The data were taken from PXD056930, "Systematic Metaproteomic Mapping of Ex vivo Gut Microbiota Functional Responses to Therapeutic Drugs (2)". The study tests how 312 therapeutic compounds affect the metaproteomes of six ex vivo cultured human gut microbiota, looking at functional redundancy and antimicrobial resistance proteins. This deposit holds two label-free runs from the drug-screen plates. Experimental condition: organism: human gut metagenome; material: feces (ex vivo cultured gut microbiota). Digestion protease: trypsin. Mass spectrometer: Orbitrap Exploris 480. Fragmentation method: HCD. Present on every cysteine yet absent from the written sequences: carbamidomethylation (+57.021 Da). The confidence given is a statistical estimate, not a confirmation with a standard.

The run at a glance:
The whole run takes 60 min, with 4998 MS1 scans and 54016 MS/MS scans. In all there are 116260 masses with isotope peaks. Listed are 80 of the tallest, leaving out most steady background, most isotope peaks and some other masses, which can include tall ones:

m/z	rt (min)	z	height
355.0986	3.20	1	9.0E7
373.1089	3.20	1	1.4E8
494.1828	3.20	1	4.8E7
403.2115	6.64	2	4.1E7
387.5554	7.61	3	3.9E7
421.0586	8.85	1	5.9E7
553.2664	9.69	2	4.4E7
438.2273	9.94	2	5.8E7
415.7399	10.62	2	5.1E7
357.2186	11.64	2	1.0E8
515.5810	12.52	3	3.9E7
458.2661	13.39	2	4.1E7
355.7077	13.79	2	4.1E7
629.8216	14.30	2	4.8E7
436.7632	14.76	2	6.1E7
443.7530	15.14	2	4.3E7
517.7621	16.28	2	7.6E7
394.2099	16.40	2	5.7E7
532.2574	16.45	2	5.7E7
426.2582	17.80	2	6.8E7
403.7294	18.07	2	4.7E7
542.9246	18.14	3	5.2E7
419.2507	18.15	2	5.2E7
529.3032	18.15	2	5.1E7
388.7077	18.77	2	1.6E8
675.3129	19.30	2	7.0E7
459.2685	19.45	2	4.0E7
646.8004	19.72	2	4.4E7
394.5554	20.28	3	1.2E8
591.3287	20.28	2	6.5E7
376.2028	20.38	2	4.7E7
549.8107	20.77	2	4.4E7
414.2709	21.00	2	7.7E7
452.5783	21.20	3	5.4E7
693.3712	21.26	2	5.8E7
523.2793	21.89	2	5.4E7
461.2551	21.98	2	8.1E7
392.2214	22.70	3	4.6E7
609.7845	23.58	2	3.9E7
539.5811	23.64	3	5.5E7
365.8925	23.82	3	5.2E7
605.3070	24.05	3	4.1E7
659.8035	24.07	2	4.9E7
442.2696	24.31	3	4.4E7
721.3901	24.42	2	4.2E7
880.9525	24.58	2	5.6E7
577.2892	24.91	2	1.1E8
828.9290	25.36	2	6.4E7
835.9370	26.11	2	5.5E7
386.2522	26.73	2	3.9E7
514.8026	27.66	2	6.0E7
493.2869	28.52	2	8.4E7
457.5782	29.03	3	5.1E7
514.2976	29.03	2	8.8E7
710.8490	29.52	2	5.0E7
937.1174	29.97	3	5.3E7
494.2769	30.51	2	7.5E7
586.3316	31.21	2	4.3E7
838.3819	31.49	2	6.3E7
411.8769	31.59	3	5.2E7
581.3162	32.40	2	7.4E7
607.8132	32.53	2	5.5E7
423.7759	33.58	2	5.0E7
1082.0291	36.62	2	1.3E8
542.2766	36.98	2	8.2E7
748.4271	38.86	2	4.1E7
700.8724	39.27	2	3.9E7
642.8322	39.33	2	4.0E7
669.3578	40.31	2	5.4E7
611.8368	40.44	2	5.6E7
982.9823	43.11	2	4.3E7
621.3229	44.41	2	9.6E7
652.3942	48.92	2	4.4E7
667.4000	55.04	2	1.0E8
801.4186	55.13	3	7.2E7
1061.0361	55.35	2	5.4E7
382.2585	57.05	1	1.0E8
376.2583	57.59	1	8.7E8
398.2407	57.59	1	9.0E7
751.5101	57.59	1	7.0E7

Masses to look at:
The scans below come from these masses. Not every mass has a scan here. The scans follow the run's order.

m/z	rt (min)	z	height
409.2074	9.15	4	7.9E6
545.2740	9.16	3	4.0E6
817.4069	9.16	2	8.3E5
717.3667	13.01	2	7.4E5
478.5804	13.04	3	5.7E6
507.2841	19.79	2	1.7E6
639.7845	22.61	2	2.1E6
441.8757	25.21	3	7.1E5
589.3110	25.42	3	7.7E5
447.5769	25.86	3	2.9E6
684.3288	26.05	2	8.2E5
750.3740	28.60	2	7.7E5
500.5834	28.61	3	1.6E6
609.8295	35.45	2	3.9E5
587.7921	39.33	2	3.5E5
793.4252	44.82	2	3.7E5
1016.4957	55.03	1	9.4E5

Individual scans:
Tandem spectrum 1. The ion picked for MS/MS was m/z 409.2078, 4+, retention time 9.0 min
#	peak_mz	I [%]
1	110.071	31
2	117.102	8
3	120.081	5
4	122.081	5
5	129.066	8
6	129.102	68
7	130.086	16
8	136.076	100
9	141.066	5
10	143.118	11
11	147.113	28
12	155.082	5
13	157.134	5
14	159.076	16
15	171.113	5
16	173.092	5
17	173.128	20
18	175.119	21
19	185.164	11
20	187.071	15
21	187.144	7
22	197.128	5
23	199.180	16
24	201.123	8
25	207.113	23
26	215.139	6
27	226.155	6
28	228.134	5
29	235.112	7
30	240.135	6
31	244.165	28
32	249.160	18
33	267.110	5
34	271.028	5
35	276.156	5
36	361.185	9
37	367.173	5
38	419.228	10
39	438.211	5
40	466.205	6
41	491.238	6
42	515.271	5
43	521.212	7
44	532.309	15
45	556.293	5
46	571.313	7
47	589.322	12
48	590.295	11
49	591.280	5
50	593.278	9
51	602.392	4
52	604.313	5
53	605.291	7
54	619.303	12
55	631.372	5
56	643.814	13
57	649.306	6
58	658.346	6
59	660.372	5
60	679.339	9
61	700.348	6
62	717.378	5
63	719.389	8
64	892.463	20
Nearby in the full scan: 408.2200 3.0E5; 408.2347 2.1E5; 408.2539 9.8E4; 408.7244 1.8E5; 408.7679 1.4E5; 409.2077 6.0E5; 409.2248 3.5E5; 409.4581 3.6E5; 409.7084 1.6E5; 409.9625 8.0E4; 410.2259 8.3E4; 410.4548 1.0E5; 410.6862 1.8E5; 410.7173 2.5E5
Assignments: y(1) +K (147.113), y(2) +P (244.165), y(5) +AQQ (571.313), y(6) +S (658.346), y(8) +PH (892.463), y(9)^2 +H (515.271), y(12)^2 +GAE (643.814), y(13)^2 +A (679.339), b(6) (605.291), y(1)-H2O (129.102), y(1)-NH3 (130.086), y(2)-H2O (226.155), a(2) (249.160), int. PHSAQQ (649.306), immonium H (110.071), immonium Y (136.076)
Suggested sequence: IYAGAEHPHSAQQPK 99%

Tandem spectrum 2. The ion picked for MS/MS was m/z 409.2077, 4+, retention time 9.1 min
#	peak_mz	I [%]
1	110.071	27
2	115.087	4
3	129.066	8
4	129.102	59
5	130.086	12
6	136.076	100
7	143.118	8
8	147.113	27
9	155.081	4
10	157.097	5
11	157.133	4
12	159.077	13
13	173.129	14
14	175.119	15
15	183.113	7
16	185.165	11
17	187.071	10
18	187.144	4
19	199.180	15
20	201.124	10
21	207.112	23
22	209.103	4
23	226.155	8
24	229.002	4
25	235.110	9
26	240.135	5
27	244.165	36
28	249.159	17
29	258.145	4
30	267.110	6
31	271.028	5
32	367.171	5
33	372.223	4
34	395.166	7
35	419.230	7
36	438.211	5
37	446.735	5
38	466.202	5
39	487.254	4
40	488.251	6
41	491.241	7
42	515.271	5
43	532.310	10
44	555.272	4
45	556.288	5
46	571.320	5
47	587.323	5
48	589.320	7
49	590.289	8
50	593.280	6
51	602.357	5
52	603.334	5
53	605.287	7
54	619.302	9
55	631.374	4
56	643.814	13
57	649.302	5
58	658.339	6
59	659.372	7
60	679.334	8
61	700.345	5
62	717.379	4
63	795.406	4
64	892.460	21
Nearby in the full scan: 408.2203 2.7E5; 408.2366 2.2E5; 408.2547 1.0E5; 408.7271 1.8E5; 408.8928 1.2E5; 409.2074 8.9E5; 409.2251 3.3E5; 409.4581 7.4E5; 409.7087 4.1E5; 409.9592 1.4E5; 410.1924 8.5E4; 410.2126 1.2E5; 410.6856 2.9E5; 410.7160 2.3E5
The same precursor as scan 1 and at about the same time. Recurring here: scan 1's b(6), y(1), y(2), y(5), y(8), y(12)^2 and y(13)^2.
Assignments: y(1) +K (147.113), y(2) +P (244.165), y(3) +Q (372.223), y(5) +AQ (571.320), y(7) +HS (795.406), y(8) +P (892.460), y(8)^2 (446.735), y(12)^2 (643.814), y(13)^2 +A (679.334), b(6) (605.287), y(1)-H2O (129.102), y(1)-NH3 (130.086), y(2)-H2O (226.155), a(2) (249.159), int. AG (129.066), int. SA (159.077), int. EH (267.110), int. GAEH (395.166), int. PHSAQQ (649.302), immonium H (110.071), immonium Y (136.076)
Suggested sequence: IYAGAEHPHSAQQPK 99%

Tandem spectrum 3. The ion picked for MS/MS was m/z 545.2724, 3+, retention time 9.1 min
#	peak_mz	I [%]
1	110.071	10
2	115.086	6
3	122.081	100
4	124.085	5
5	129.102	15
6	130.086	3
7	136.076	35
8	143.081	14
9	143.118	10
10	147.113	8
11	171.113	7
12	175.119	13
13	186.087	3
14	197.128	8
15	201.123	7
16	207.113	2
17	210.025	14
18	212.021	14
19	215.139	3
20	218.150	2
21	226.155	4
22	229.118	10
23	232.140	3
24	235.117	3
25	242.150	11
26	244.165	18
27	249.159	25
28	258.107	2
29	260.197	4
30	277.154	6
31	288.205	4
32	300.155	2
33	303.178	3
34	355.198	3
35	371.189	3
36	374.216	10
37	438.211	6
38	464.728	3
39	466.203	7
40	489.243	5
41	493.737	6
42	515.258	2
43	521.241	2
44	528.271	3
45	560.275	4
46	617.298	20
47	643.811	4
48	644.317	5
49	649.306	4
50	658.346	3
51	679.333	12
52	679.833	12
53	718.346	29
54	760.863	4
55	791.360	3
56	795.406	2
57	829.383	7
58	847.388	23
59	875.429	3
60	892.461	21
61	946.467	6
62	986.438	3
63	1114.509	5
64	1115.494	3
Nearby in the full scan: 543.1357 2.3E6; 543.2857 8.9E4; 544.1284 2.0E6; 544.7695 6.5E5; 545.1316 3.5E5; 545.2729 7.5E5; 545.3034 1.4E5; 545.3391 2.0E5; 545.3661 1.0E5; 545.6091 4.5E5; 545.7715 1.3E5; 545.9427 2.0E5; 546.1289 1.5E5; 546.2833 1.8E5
Same neutral mass as scan 2, in a different charge state and at about the same time. Recurring here: that scan's y(1), y(2), y(7), y(8), y(12)^2 and y(13)^2.
Assignments: y(1) +K (147.113), y(2) +P (244.165), y(6) (658.346), y(7) +H (795.406), y(8) +P (892.461), y(9)^2 +H (515.258), y(12)^2 +GAE (643.811), y(13)^2 +A (679.333), y(14)^2 +Y (760.863), b(2) +IY (277.154), y(1)-H2O (129.102), y(1)-NH3 (130.086), y(2)-H2O (226.155), y(3)-NH3 (355.198), y(8)-NH3 (875.429), a(2) (249.159), int. GAE (258.107), int. PHSAQ (521.241), int. PHSAQQ (649.306), immonium H (110.071), immonium Y (136.076), y(12)^2 13C (644.317), y(13)^2 13C (679.833)
Suggested sequence: IYAGAEHPHSAQQPK 99%

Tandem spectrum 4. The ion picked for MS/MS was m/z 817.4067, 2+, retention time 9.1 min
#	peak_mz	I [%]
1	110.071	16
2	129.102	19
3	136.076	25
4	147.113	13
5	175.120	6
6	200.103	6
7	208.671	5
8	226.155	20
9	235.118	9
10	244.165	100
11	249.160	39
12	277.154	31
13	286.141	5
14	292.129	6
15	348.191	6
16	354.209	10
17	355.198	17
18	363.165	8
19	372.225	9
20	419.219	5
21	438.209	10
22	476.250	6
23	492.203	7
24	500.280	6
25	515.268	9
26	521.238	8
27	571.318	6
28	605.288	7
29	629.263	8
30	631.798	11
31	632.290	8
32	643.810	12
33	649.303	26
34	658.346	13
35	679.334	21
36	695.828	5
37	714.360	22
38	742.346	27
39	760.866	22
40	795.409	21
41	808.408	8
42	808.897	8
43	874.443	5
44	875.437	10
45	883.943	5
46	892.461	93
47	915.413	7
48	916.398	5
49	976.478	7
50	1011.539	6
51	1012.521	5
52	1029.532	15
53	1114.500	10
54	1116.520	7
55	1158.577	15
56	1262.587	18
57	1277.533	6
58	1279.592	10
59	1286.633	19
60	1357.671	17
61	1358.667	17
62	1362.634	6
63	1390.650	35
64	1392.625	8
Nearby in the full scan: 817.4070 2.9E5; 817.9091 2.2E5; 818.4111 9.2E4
Same neutral mass as scan 2, in a different charge state and at about the same time. The peaks in common include that scan's y(1), y(2), y(3), y(5), y(7), y(8), y(12)^2 and y(13)^2.
Assignments: y(1) +K (147.113), y(2) +P (244.165), y(3) +Q (372.225), y(4) +Q (500.280), y(5) +A (571.318), y(6) +S (658.346), y(7) +H (795.409), y(8) +P (892.461), y(9) +H (1029.532), y(9)^2 (515.268), y(10) +E (1158.577), y(12) +GA (1286.633), y(12)^2 (643.810), y(13) +A (1357.671), y(13)^2 (679.334), y(14)^2 +Y (760.866), b(2) +IY (277.154), b(3) +A (348.191), b(5) +GA (476.250), b(6) +E (605.288), b(7) +H (742.346), b(12) (1262.587), b(12)^2 (631.798), b(13) +Q (1390.650), b(13)^2 (695.828), y(1)-H2O (129.102), y(2)-H2O (226.155), y(3)-NH3 (355.198), y(8)-H2O (874.443), y(8)-NH3 (875.437), b(11)-H2O (1116.520), a(2) (249.160), a(7) (714.360), parent-H2O^2 (808.408), parent-NH3^2 (808.897), int. AQ (200.103), int. HP (235.118), int. YAG (292.129), int. YAGA (363.165), int. PHSAQQ (649.303), immonium H (110.071), immonium Y (136.076), y(13) 13C (1358.667)
Suggested sequence: IYAGAEHPHSAQQPK 99%

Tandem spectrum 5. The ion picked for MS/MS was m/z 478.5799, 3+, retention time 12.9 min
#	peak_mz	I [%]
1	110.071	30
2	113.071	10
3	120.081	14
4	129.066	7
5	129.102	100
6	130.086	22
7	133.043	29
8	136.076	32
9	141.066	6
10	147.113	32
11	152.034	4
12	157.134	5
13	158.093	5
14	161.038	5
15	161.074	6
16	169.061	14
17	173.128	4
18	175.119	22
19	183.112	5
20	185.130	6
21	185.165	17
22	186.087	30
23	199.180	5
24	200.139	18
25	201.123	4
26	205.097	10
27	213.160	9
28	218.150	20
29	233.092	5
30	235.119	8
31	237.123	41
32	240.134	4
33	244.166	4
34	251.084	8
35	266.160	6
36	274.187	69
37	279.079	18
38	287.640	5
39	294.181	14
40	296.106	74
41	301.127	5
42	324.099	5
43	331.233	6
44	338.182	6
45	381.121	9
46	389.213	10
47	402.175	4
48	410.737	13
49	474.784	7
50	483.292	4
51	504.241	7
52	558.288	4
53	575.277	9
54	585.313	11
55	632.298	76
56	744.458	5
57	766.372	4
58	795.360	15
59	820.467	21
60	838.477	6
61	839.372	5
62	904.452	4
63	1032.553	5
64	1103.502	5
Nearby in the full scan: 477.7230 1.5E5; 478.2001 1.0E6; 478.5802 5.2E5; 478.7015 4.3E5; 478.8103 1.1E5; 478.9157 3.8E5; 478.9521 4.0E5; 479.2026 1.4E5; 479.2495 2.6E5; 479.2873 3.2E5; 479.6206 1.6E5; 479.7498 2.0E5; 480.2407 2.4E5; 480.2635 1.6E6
Assignments: y(1) +K (147.113), y(2) +A (218.150), y(3) +I (331.233), y(8) (904.452), y(9) +K (1032.553), y(10)^2 +H (585.313), b(3) +TYH (402.175), b(9) (1103.502), y(1)-H2O (129.102), y(1)-NH3 (130.086), y(2)-H2O (200.139), y(2)-NH3 (201.123), a(2) (237.123), immonium H (110.071), immonium Y (136.076)
Suggested sequence: TYHKESDELIAK 99%
Probably mixed in: CYGADDVR, charge 2, m/z 478.20; its peaks: y(1) (175.119), y(2) (274.187), b(2) (324.099), b(3) (381.121), y(3) (389.213), y(4) (504.241), y(5) (575.277), y(6) (632.298), y(7) (795.360)

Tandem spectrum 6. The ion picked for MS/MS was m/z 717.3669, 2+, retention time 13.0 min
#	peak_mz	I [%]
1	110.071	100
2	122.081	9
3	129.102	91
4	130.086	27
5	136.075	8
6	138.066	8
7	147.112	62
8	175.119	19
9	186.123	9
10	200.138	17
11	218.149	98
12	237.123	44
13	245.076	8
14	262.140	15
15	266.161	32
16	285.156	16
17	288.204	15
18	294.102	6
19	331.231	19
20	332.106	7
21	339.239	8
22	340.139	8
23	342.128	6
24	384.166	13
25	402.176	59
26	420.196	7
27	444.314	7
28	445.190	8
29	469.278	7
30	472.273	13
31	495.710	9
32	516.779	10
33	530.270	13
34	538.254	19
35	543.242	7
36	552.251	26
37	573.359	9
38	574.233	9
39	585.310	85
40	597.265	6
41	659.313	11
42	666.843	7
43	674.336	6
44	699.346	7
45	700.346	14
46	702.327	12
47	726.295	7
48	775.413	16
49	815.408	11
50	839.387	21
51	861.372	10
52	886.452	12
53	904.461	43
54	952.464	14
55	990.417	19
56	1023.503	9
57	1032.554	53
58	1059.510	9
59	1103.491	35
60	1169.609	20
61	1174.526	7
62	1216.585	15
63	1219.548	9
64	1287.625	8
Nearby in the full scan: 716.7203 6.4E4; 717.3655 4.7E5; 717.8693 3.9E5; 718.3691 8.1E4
Same neutral mass as scan 5, in a different charge state and at about the same time. The peaks in common include that scan's b(3), b(9), y(1), y(2), y(3), y(8), y(9) and y(10)^2.
Assignments: y(1) +K (147.112), y(2) +A (218.149), y(3) +I (331.231), y(4) +L (444.314), y(5) +E (573.359), y(7) +SD (775.413), y(8) +E (904.461), y(9) +K (1032.554), y(9)^2 (516.779), y(10) +H (1169.609), y(10)^2 (585.310), y(11)^2 +Y (666.843), b(3) +TYH (402.176), b(4) +K (530.270), b(5) +E (659.313), b(7) +SD (861.372), b(8) +E (990.417), b(8)^2 (495.710), b(9) +L (1103.491), b(9)^2 (552.251), b(10) +I (1216.585), b(11) +A (1287.625), y(1)-H2O (129.102), y(1)-NH3 (130.086), y(2)-H2O (200.138), y(8)-H2O (886.452), b(3)-H2O (384.166), b(9)-H2O^2 (543.242), a(2) (237.123), int. DE (245.076), int. HK (266.161), int. ESD (332.106), int. SDEL (445.190), immonium H (110.071), immonium Y (136.075)
Suggested sequence: TYHKESDELIAK 99%

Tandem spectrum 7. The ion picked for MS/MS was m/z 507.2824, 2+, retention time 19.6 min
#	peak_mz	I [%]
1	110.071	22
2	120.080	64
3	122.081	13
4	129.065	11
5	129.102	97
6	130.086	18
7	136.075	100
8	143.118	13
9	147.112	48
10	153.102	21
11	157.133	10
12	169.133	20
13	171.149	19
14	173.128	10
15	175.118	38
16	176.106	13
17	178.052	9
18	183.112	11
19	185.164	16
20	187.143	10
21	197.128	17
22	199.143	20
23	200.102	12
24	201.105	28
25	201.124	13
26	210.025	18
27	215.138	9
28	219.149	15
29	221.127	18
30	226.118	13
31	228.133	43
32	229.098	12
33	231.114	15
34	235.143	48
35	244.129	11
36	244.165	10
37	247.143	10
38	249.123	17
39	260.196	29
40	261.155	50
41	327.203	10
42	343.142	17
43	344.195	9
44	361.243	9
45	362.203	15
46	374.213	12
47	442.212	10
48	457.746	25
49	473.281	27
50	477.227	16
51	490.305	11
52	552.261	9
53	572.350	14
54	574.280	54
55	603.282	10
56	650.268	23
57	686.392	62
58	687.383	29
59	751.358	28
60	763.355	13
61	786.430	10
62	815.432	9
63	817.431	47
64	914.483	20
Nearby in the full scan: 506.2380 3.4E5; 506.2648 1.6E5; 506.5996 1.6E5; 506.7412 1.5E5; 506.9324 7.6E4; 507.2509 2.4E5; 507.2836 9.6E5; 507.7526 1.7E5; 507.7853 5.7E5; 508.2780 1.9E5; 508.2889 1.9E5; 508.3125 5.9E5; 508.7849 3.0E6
Assignments: y(1) +R (175.118), y(3) +AQ (374.213), y(4) +V (473.281), y(5) +V (572.350), y(6) +N (686.392), y(7) +M (817.431), y(8) +P (914.483), y(8)^2 (457.746), b(2) +VP (197.128), b(4) +MN (442.212), a(2) (169.133)
Suggested sequence: VPMNVVAQR 99%

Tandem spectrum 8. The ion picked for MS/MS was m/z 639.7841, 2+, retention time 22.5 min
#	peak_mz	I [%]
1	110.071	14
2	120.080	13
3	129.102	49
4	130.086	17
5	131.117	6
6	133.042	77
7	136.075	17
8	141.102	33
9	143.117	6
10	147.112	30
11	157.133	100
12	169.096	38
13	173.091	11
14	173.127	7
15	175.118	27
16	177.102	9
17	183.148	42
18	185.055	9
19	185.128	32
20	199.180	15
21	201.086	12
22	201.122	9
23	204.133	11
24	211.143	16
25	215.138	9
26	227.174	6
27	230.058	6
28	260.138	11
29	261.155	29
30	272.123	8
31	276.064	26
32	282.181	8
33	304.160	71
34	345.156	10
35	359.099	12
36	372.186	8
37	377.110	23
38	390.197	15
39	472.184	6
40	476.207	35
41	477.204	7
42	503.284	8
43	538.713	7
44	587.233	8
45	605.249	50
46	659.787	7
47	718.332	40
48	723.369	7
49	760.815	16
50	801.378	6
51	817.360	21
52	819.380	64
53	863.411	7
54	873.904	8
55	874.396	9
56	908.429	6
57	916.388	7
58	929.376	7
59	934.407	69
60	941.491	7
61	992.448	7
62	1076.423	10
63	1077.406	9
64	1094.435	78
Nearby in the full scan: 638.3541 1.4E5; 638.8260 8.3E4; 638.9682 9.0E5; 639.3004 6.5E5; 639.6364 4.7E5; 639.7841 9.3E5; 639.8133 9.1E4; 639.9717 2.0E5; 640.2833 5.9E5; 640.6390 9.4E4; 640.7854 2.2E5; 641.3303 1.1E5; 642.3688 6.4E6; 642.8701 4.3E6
Assignments: y(1) +R (175.118), y(2) +E (304.160), y(4) +GD (476.207), y(5) +E (605.249), y(6) +L (718.332), y(7) +T (819.380), y(8) +D (934.407), y(9) +C (1094.435), b(2) +AL (185.128), b(3) +C (345.156), y(5)-H2O (587.233), y(8)-H2O (916.388), y(9)-H2O (1076.423), y(9)-NH3 (1077.406), y(9)-H2O^2 (538.713), a(2) (157.133), int. TL (215.138), int. CD (276.064), int. CDT-H2O (359.099), int. CDT (377.110), immonium C(cam) (133.042)
Suggested sequence: ALCDTLEGDER 99%

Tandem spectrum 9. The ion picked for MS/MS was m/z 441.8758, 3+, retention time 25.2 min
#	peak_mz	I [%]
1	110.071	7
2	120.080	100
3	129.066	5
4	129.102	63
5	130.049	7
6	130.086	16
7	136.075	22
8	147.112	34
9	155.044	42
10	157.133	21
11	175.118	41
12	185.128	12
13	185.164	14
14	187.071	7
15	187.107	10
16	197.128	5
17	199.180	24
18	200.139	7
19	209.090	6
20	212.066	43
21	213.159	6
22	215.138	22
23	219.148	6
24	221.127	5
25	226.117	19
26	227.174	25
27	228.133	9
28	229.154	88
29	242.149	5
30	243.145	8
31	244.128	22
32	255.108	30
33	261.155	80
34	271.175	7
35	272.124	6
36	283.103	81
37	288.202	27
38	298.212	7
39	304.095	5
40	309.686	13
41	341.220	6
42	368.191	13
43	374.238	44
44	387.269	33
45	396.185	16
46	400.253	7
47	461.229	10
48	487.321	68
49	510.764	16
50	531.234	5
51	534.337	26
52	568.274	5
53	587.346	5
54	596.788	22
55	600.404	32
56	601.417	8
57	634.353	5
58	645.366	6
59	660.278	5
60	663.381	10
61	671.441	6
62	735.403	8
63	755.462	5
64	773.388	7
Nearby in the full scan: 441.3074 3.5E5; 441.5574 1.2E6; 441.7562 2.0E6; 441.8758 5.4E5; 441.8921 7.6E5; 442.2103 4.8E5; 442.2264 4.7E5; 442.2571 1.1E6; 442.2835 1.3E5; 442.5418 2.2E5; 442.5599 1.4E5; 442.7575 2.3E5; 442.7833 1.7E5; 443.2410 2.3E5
Assignments: y(1) +R (175.118), y(5)^2 (309.686), y(8)^2 +MGD (461.229), y(9)^2 +V (510.764), y(10)^2 +D (568.274), y(11)^2 +G (596.788), b(3) +MGD (304.095), y(7)-NH3 (773.388)
Suggested sequence: MGDVMGDLSSRR 90%

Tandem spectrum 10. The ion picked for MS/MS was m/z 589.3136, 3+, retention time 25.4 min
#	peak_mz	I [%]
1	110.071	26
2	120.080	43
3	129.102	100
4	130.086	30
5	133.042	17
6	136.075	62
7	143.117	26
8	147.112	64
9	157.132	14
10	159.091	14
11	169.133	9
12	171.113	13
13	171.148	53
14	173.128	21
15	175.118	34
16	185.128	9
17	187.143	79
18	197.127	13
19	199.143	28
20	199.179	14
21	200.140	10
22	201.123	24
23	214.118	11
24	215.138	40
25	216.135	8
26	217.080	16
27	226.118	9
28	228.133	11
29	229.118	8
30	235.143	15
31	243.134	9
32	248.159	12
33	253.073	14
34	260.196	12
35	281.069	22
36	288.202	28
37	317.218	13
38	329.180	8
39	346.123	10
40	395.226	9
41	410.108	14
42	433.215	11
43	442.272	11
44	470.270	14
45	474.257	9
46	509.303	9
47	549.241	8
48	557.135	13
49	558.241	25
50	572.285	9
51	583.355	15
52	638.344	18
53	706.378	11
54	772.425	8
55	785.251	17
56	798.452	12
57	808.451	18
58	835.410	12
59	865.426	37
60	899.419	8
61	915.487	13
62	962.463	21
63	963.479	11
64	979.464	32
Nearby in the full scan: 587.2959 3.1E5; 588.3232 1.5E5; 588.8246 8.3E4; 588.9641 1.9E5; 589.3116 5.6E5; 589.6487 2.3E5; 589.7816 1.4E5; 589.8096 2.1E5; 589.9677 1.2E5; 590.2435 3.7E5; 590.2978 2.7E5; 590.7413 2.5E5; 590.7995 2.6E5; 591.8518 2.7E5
Assignments: y(1) +K (147.112), y(4) +FSK (509.303), y(5) +E (638.344), y(7) +GI (808.451), b(4) (470.270), b(5) +L (583.355), b(7) +TN (798.452), y(1)-H2O (129.102), y(1)-NH3 (130.086), a(4) (442.272), immonium F (120.080), immonium C(cam) (133.042)
Suggested sequence: AREILTNCGIEFSKK 95%

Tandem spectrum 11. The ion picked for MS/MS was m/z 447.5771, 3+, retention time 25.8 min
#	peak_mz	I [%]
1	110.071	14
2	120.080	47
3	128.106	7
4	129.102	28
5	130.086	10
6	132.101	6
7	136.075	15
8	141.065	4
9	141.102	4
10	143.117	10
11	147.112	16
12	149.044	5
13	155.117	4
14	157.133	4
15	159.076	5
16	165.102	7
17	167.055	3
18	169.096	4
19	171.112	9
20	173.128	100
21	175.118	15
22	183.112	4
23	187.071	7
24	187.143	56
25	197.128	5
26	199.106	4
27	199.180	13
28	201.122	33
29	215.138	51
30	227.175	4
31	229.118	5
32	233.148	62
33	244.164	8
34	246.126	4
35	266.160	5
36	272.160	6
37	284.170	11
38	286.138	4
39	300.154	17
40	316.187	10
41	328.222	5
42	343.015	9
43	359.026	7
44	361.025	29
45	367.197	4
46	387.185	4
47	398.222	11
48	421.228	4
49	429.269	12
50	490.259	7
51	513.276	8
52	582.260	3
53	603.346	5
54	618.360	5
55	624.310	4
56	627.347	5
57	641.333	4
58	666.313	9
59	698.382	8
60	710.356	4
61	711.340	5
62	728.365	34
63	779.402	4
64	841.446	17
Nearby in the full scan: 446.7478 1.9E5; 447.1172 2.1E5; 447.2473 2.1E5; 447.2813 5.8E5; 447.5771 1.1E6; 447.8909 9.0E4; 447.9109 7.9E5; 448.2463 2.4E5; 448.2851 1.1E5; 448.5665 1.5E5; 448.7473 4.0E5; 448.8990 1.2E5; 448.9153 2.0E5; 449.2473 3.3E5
Assignments: y(1) +K (147.112), y(2) +H (284.170), y(4) +TQ (513.276), y(5) +Q (641.333), y(6) +S (728.365), y(7) +I (841.446), y(7)^2 (421.228), b(2) +TV (201.122), b(3) +A (272.160), b(4) +D (387.185), y(1)-H2O (129.102), y(1)-NH3 (130.086), y(2)-H2O (266.160), y(5)-NH3 (624.310), y(6)-H2O (710.356), y(6)-NH3 (711.340), b(2)-H2O (183.112), a(2) (173.128), a(3) (244.164), int. VAD (286.138), int. ADI (300.154), immonium H (110.071)
Suggested sequence: TVADIISQTQHK 99%

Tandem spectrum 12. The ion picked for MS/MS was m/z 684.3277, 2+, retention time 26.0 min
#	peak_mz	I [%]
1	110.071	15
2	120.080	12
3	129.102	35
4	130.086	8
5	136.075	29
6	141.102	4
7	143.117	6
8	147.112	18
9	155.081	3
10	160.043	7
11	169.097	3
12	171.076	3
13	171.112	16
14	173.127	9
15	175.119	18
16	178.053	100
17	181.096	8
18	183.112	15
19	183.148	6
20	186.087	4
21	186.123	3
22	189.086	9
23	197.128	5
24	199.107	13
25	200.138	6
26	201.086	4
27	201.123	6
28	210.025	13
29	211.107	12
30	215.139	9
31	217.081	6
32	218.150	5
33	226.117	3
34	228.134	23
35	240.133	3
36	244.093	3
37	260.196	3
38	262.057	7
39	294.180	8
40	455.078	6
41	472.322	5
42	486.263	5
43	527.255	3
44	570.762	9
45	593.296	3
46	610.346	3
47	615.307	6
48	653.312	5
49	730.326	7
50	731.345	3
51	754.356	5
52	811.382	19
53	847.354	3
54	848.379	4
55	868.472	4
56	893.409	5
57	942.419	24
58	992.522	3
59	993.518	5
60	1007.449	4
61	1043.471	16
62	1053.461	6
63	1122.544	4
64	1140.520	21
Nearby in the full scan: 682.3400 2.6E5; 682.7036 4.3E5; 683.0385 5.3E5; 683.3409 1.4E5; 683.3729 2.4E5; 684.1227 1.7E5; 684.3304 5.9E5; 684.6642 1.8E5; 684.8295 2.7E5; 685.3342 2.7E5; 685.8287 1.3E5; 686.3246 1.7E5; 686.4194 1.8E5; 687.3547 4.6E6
Assignments: y(1) +K (147.112), y(2) +F (294.180), y(5) +TEE (653.312), y(6) +T (754.356), y(7) +G (811.382), y(8) +M (942.419), y(9) +T (1043.471), y(10) +P (1140.520), y(10)^2 (570.762), b(2) +LN (228.134), y(1)-H2O (129.102), y(1)-NH3 (130.086), b(2)-NH3 (211.107), a(2) (200.138), immonium F (120.080)
Suggested sequence: LNPTMGTTEEFK 99%

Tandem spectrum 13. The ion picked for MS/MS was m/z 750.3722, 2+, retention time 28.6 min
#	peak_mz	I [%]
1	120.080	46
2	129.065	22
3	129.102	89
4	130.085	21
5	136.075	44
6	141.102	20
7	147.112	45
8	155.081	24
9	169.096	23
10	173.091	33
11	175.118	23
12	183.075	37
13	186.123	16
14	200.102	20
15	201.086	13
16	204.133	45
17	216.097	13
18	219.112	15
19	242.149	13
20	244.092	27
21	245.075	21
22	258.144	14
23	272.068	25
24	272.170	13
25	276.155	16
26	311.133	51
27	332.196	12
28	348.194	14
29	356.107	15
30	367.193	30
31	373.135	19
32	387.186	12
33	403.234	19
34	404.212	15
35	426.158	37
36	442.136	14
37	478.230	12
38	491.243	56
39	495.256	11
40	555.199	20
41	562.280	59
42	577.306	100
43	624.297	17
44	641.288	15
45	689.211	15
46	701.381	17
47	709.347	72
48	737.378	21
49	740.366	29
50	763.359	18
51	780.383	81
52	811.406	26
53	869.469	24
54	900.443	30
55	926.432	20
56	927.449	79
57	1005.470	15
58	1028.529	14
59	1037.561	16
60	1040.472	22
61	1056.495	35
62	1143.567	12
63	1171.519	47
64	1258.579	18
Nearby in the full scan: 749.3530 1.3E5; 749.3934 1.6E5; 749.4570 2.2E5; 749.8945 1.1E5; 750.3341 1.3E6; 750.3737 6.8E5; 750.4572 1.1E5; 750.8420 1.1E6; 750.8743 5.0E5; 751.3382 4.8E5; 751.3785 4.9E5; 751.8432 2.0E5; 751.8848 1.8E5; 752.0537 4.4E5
Assignments: y(1) +K (147.112), y(2) +G (204.133), y(3) +Y (367.193), y(4) +Q (495.256), y(5) +E (624.297), y(6) +L (737.378), y(7) +Y (900.443), y(8) +K (1028.529), y(9) +D (1143.567), y(10) +D (1258.579), b(2) +AG (129.065), b(3) +I (242.149), b(7) (763.359), y(1)-H2O (129.102), y(1)-NH3 (130.085), y(2)-H2O (186.123), y(4)-NH3 (478.230), immonium Y (136.075)
Suggested sequence: AGIDDKYLEQYGK 99%

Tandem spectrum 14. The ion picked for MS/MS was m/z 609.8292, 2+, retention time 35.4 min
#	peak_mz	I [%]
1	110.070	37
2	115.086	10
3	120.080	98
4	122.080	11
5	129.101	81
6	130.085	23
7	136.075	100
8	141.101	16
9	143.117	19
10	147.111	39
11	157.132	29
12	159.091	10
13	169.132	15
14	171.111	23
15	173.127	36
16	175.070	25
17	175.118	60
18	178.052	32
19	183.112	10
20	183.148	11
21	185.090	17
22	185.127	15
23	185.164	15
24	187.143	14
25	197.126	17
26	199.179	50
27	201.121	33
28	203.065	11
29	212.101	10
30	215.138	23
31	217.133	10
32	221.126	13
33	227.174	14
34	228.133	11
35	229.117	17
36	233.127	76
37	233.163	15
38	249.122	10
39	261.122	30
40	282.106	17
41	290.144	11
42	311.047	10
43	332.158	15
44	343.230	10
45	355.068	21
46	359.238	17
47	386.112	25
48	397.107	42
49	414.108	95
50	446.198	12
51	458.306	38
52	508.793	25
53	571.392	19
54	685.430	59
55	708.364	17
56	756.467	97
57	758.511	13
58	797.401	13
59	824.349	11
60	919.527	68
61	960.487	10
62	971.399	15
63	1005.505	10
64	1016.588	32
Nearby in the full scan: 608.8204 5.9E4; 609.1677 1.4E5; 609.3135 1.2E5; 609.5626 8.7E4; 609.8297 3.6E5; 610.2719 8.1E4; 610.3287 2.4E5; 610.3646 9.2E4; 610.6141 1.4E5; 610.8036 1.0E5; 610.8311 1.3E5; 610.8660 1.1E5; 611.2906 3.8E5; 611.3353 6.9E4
Assignments: y(1) +R (175.118), y(3) +AI (359.238), y(4) +V (458.306), y(5) +I (571.392), y(6) +N (685.430), y(7) +A (756.467), y(8) +Y (919.527), y(9) +P (1016.588), y(9)^2 (508.793), b(2) +DS (203.065), b(3)-H2O (282.106), a(2) (175.070), int. PYA (332.158), int. PYAN (446.198), immonium Y (136.075)
Suggested sequence: DSPYANIVAIR 99%

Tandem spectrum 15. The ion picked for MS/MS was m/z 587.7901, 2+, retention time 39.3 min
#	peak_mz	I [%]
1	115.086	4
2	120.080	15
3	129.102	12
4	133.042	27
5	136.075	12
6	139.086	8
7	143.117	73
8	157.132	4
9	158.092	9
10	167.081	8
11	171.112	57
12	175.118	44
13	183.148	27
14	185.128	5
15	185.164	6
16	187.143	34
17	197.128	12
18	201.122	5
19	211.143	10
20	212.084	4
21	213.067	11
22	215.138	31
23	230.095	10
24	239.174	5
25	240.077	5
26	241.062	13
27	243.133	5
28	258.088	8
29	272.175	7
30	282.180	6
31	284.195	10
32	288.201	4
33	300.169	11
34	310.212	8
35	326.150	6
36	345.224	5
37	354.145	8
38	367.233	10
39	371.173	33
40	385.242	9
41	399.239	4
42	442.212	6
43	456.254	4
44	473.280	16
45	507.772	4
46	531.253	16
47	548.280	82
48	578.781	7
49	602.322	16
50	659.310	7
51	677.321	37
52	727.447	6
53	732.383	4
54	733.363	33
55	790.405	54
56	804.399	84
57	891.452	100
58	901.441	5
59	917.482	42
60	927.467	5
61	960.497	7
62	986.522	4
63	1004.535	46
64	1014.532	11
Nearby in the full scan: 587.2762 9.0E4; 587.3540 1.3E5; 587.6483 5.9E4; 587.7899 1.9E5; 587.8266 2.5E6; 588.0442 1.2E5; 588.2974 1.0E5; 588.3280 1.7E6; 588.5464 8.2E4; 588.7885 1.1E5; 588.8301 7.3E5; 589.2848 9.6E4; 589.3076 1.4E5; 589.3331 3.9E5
Assignments: y(1) +R (175.118), y(2) +L (288.201), y(3) +G (345.224), y(4) +Q (473.280), y(5) +E (602.322), y(6) +M (733.363), y(7) +A (804.399), y(8) +I (917.482), y(9) +P (1014.532), y(9)^2 (507.772), b(2) +CP (258.088), b(3) +I (371.173), b(4) +A (442.212), y(1)-NH3 (158.092), y(4)-NH3 (456.254), b(2)-H2O (240.077), a(1) (133.042), a(2) (230.095), parent-H2O^2 (578.781), int. PIA (282.180)
Suggested sequence: CPIAMEQGLR 99%

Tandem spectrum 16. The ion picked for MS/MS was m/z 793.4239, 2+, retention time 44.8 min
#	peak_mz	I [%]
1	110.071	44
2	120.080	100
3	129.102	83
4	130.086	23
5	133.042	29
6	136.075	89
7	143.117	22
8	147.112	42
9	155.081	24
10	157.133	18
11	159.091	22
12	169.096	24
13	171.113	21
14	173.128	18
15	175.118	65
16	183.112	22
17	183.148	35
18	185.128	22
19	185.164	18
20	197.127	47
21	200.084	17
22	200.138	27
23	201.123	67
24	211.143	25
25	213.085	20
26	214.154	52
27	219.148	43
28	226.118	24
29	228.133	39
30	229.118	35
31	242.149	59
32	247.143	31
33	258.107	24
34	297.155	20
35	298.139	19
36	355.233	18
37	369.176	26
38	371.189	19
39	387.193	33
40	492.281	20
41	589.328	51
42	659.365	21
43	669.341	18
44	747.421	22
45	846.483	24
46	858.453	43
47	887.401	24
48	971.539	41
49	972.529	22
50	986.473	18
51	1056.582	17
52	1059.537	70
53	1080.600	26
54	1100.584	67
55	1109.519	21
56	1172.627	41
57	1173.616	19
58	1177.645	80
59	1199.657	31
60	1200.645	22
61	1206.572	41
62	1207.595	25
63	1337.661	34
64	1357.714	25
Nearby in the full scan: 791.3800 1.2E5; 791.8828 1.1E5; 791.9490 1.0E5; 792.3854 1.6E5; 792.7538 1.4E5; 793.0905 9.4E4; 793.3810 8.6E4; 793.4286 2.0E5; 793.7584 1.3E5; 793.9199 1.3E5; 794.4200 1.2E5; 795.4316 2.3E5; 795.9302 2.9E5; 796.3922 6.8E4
Assignments: y(1) +R (175.118), y(5) (659.365), y(7) +AQ (858.453), y(8) +L (971.539), y(9) +E (1100.584), y(10) +V (1199.657), y(12) +SA (1357.714), b(2) +EV (229.118), b(4) +SA (387.193), b(3)-H2O (298.139), b(4)-H2O (369.176), a(2) (201.123), immonium H (110.071), immonium Y (136.075)
Suggested sequence: EVSAVELAQHYLAR 99%

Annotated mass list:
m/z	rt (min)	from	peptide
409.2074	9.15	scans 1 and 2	IYAGAEHPHSAQQPK
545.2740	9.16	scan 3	IYAGAEHPHSAQQPK
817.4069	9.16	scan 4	IYAGAEHPHSAQQPK
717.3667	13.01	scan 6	TYHKESDELIAK
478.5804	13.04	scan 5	TYHKESDELIAK
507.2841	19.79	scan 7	VPMNVVAQR
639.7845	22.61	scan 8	ALCDTLEGDER
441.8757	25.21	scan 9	MGDVMGDLSSRR
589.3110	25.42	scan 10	AREILTNCGIEFSKK
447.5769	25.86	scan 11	TVADIISQTQHK
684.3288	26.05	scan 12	LNPTMGTTEEFK
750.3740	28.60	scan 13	AGIDDKYLEQYGK
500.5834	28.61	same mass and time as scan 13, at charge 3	AGIDDKYLEQYGK
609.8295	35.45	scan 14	DSPYANIVAIR
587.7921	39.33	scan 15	CPIAMEQGLR
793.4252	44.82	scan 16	EVSAVELAQHYLAR
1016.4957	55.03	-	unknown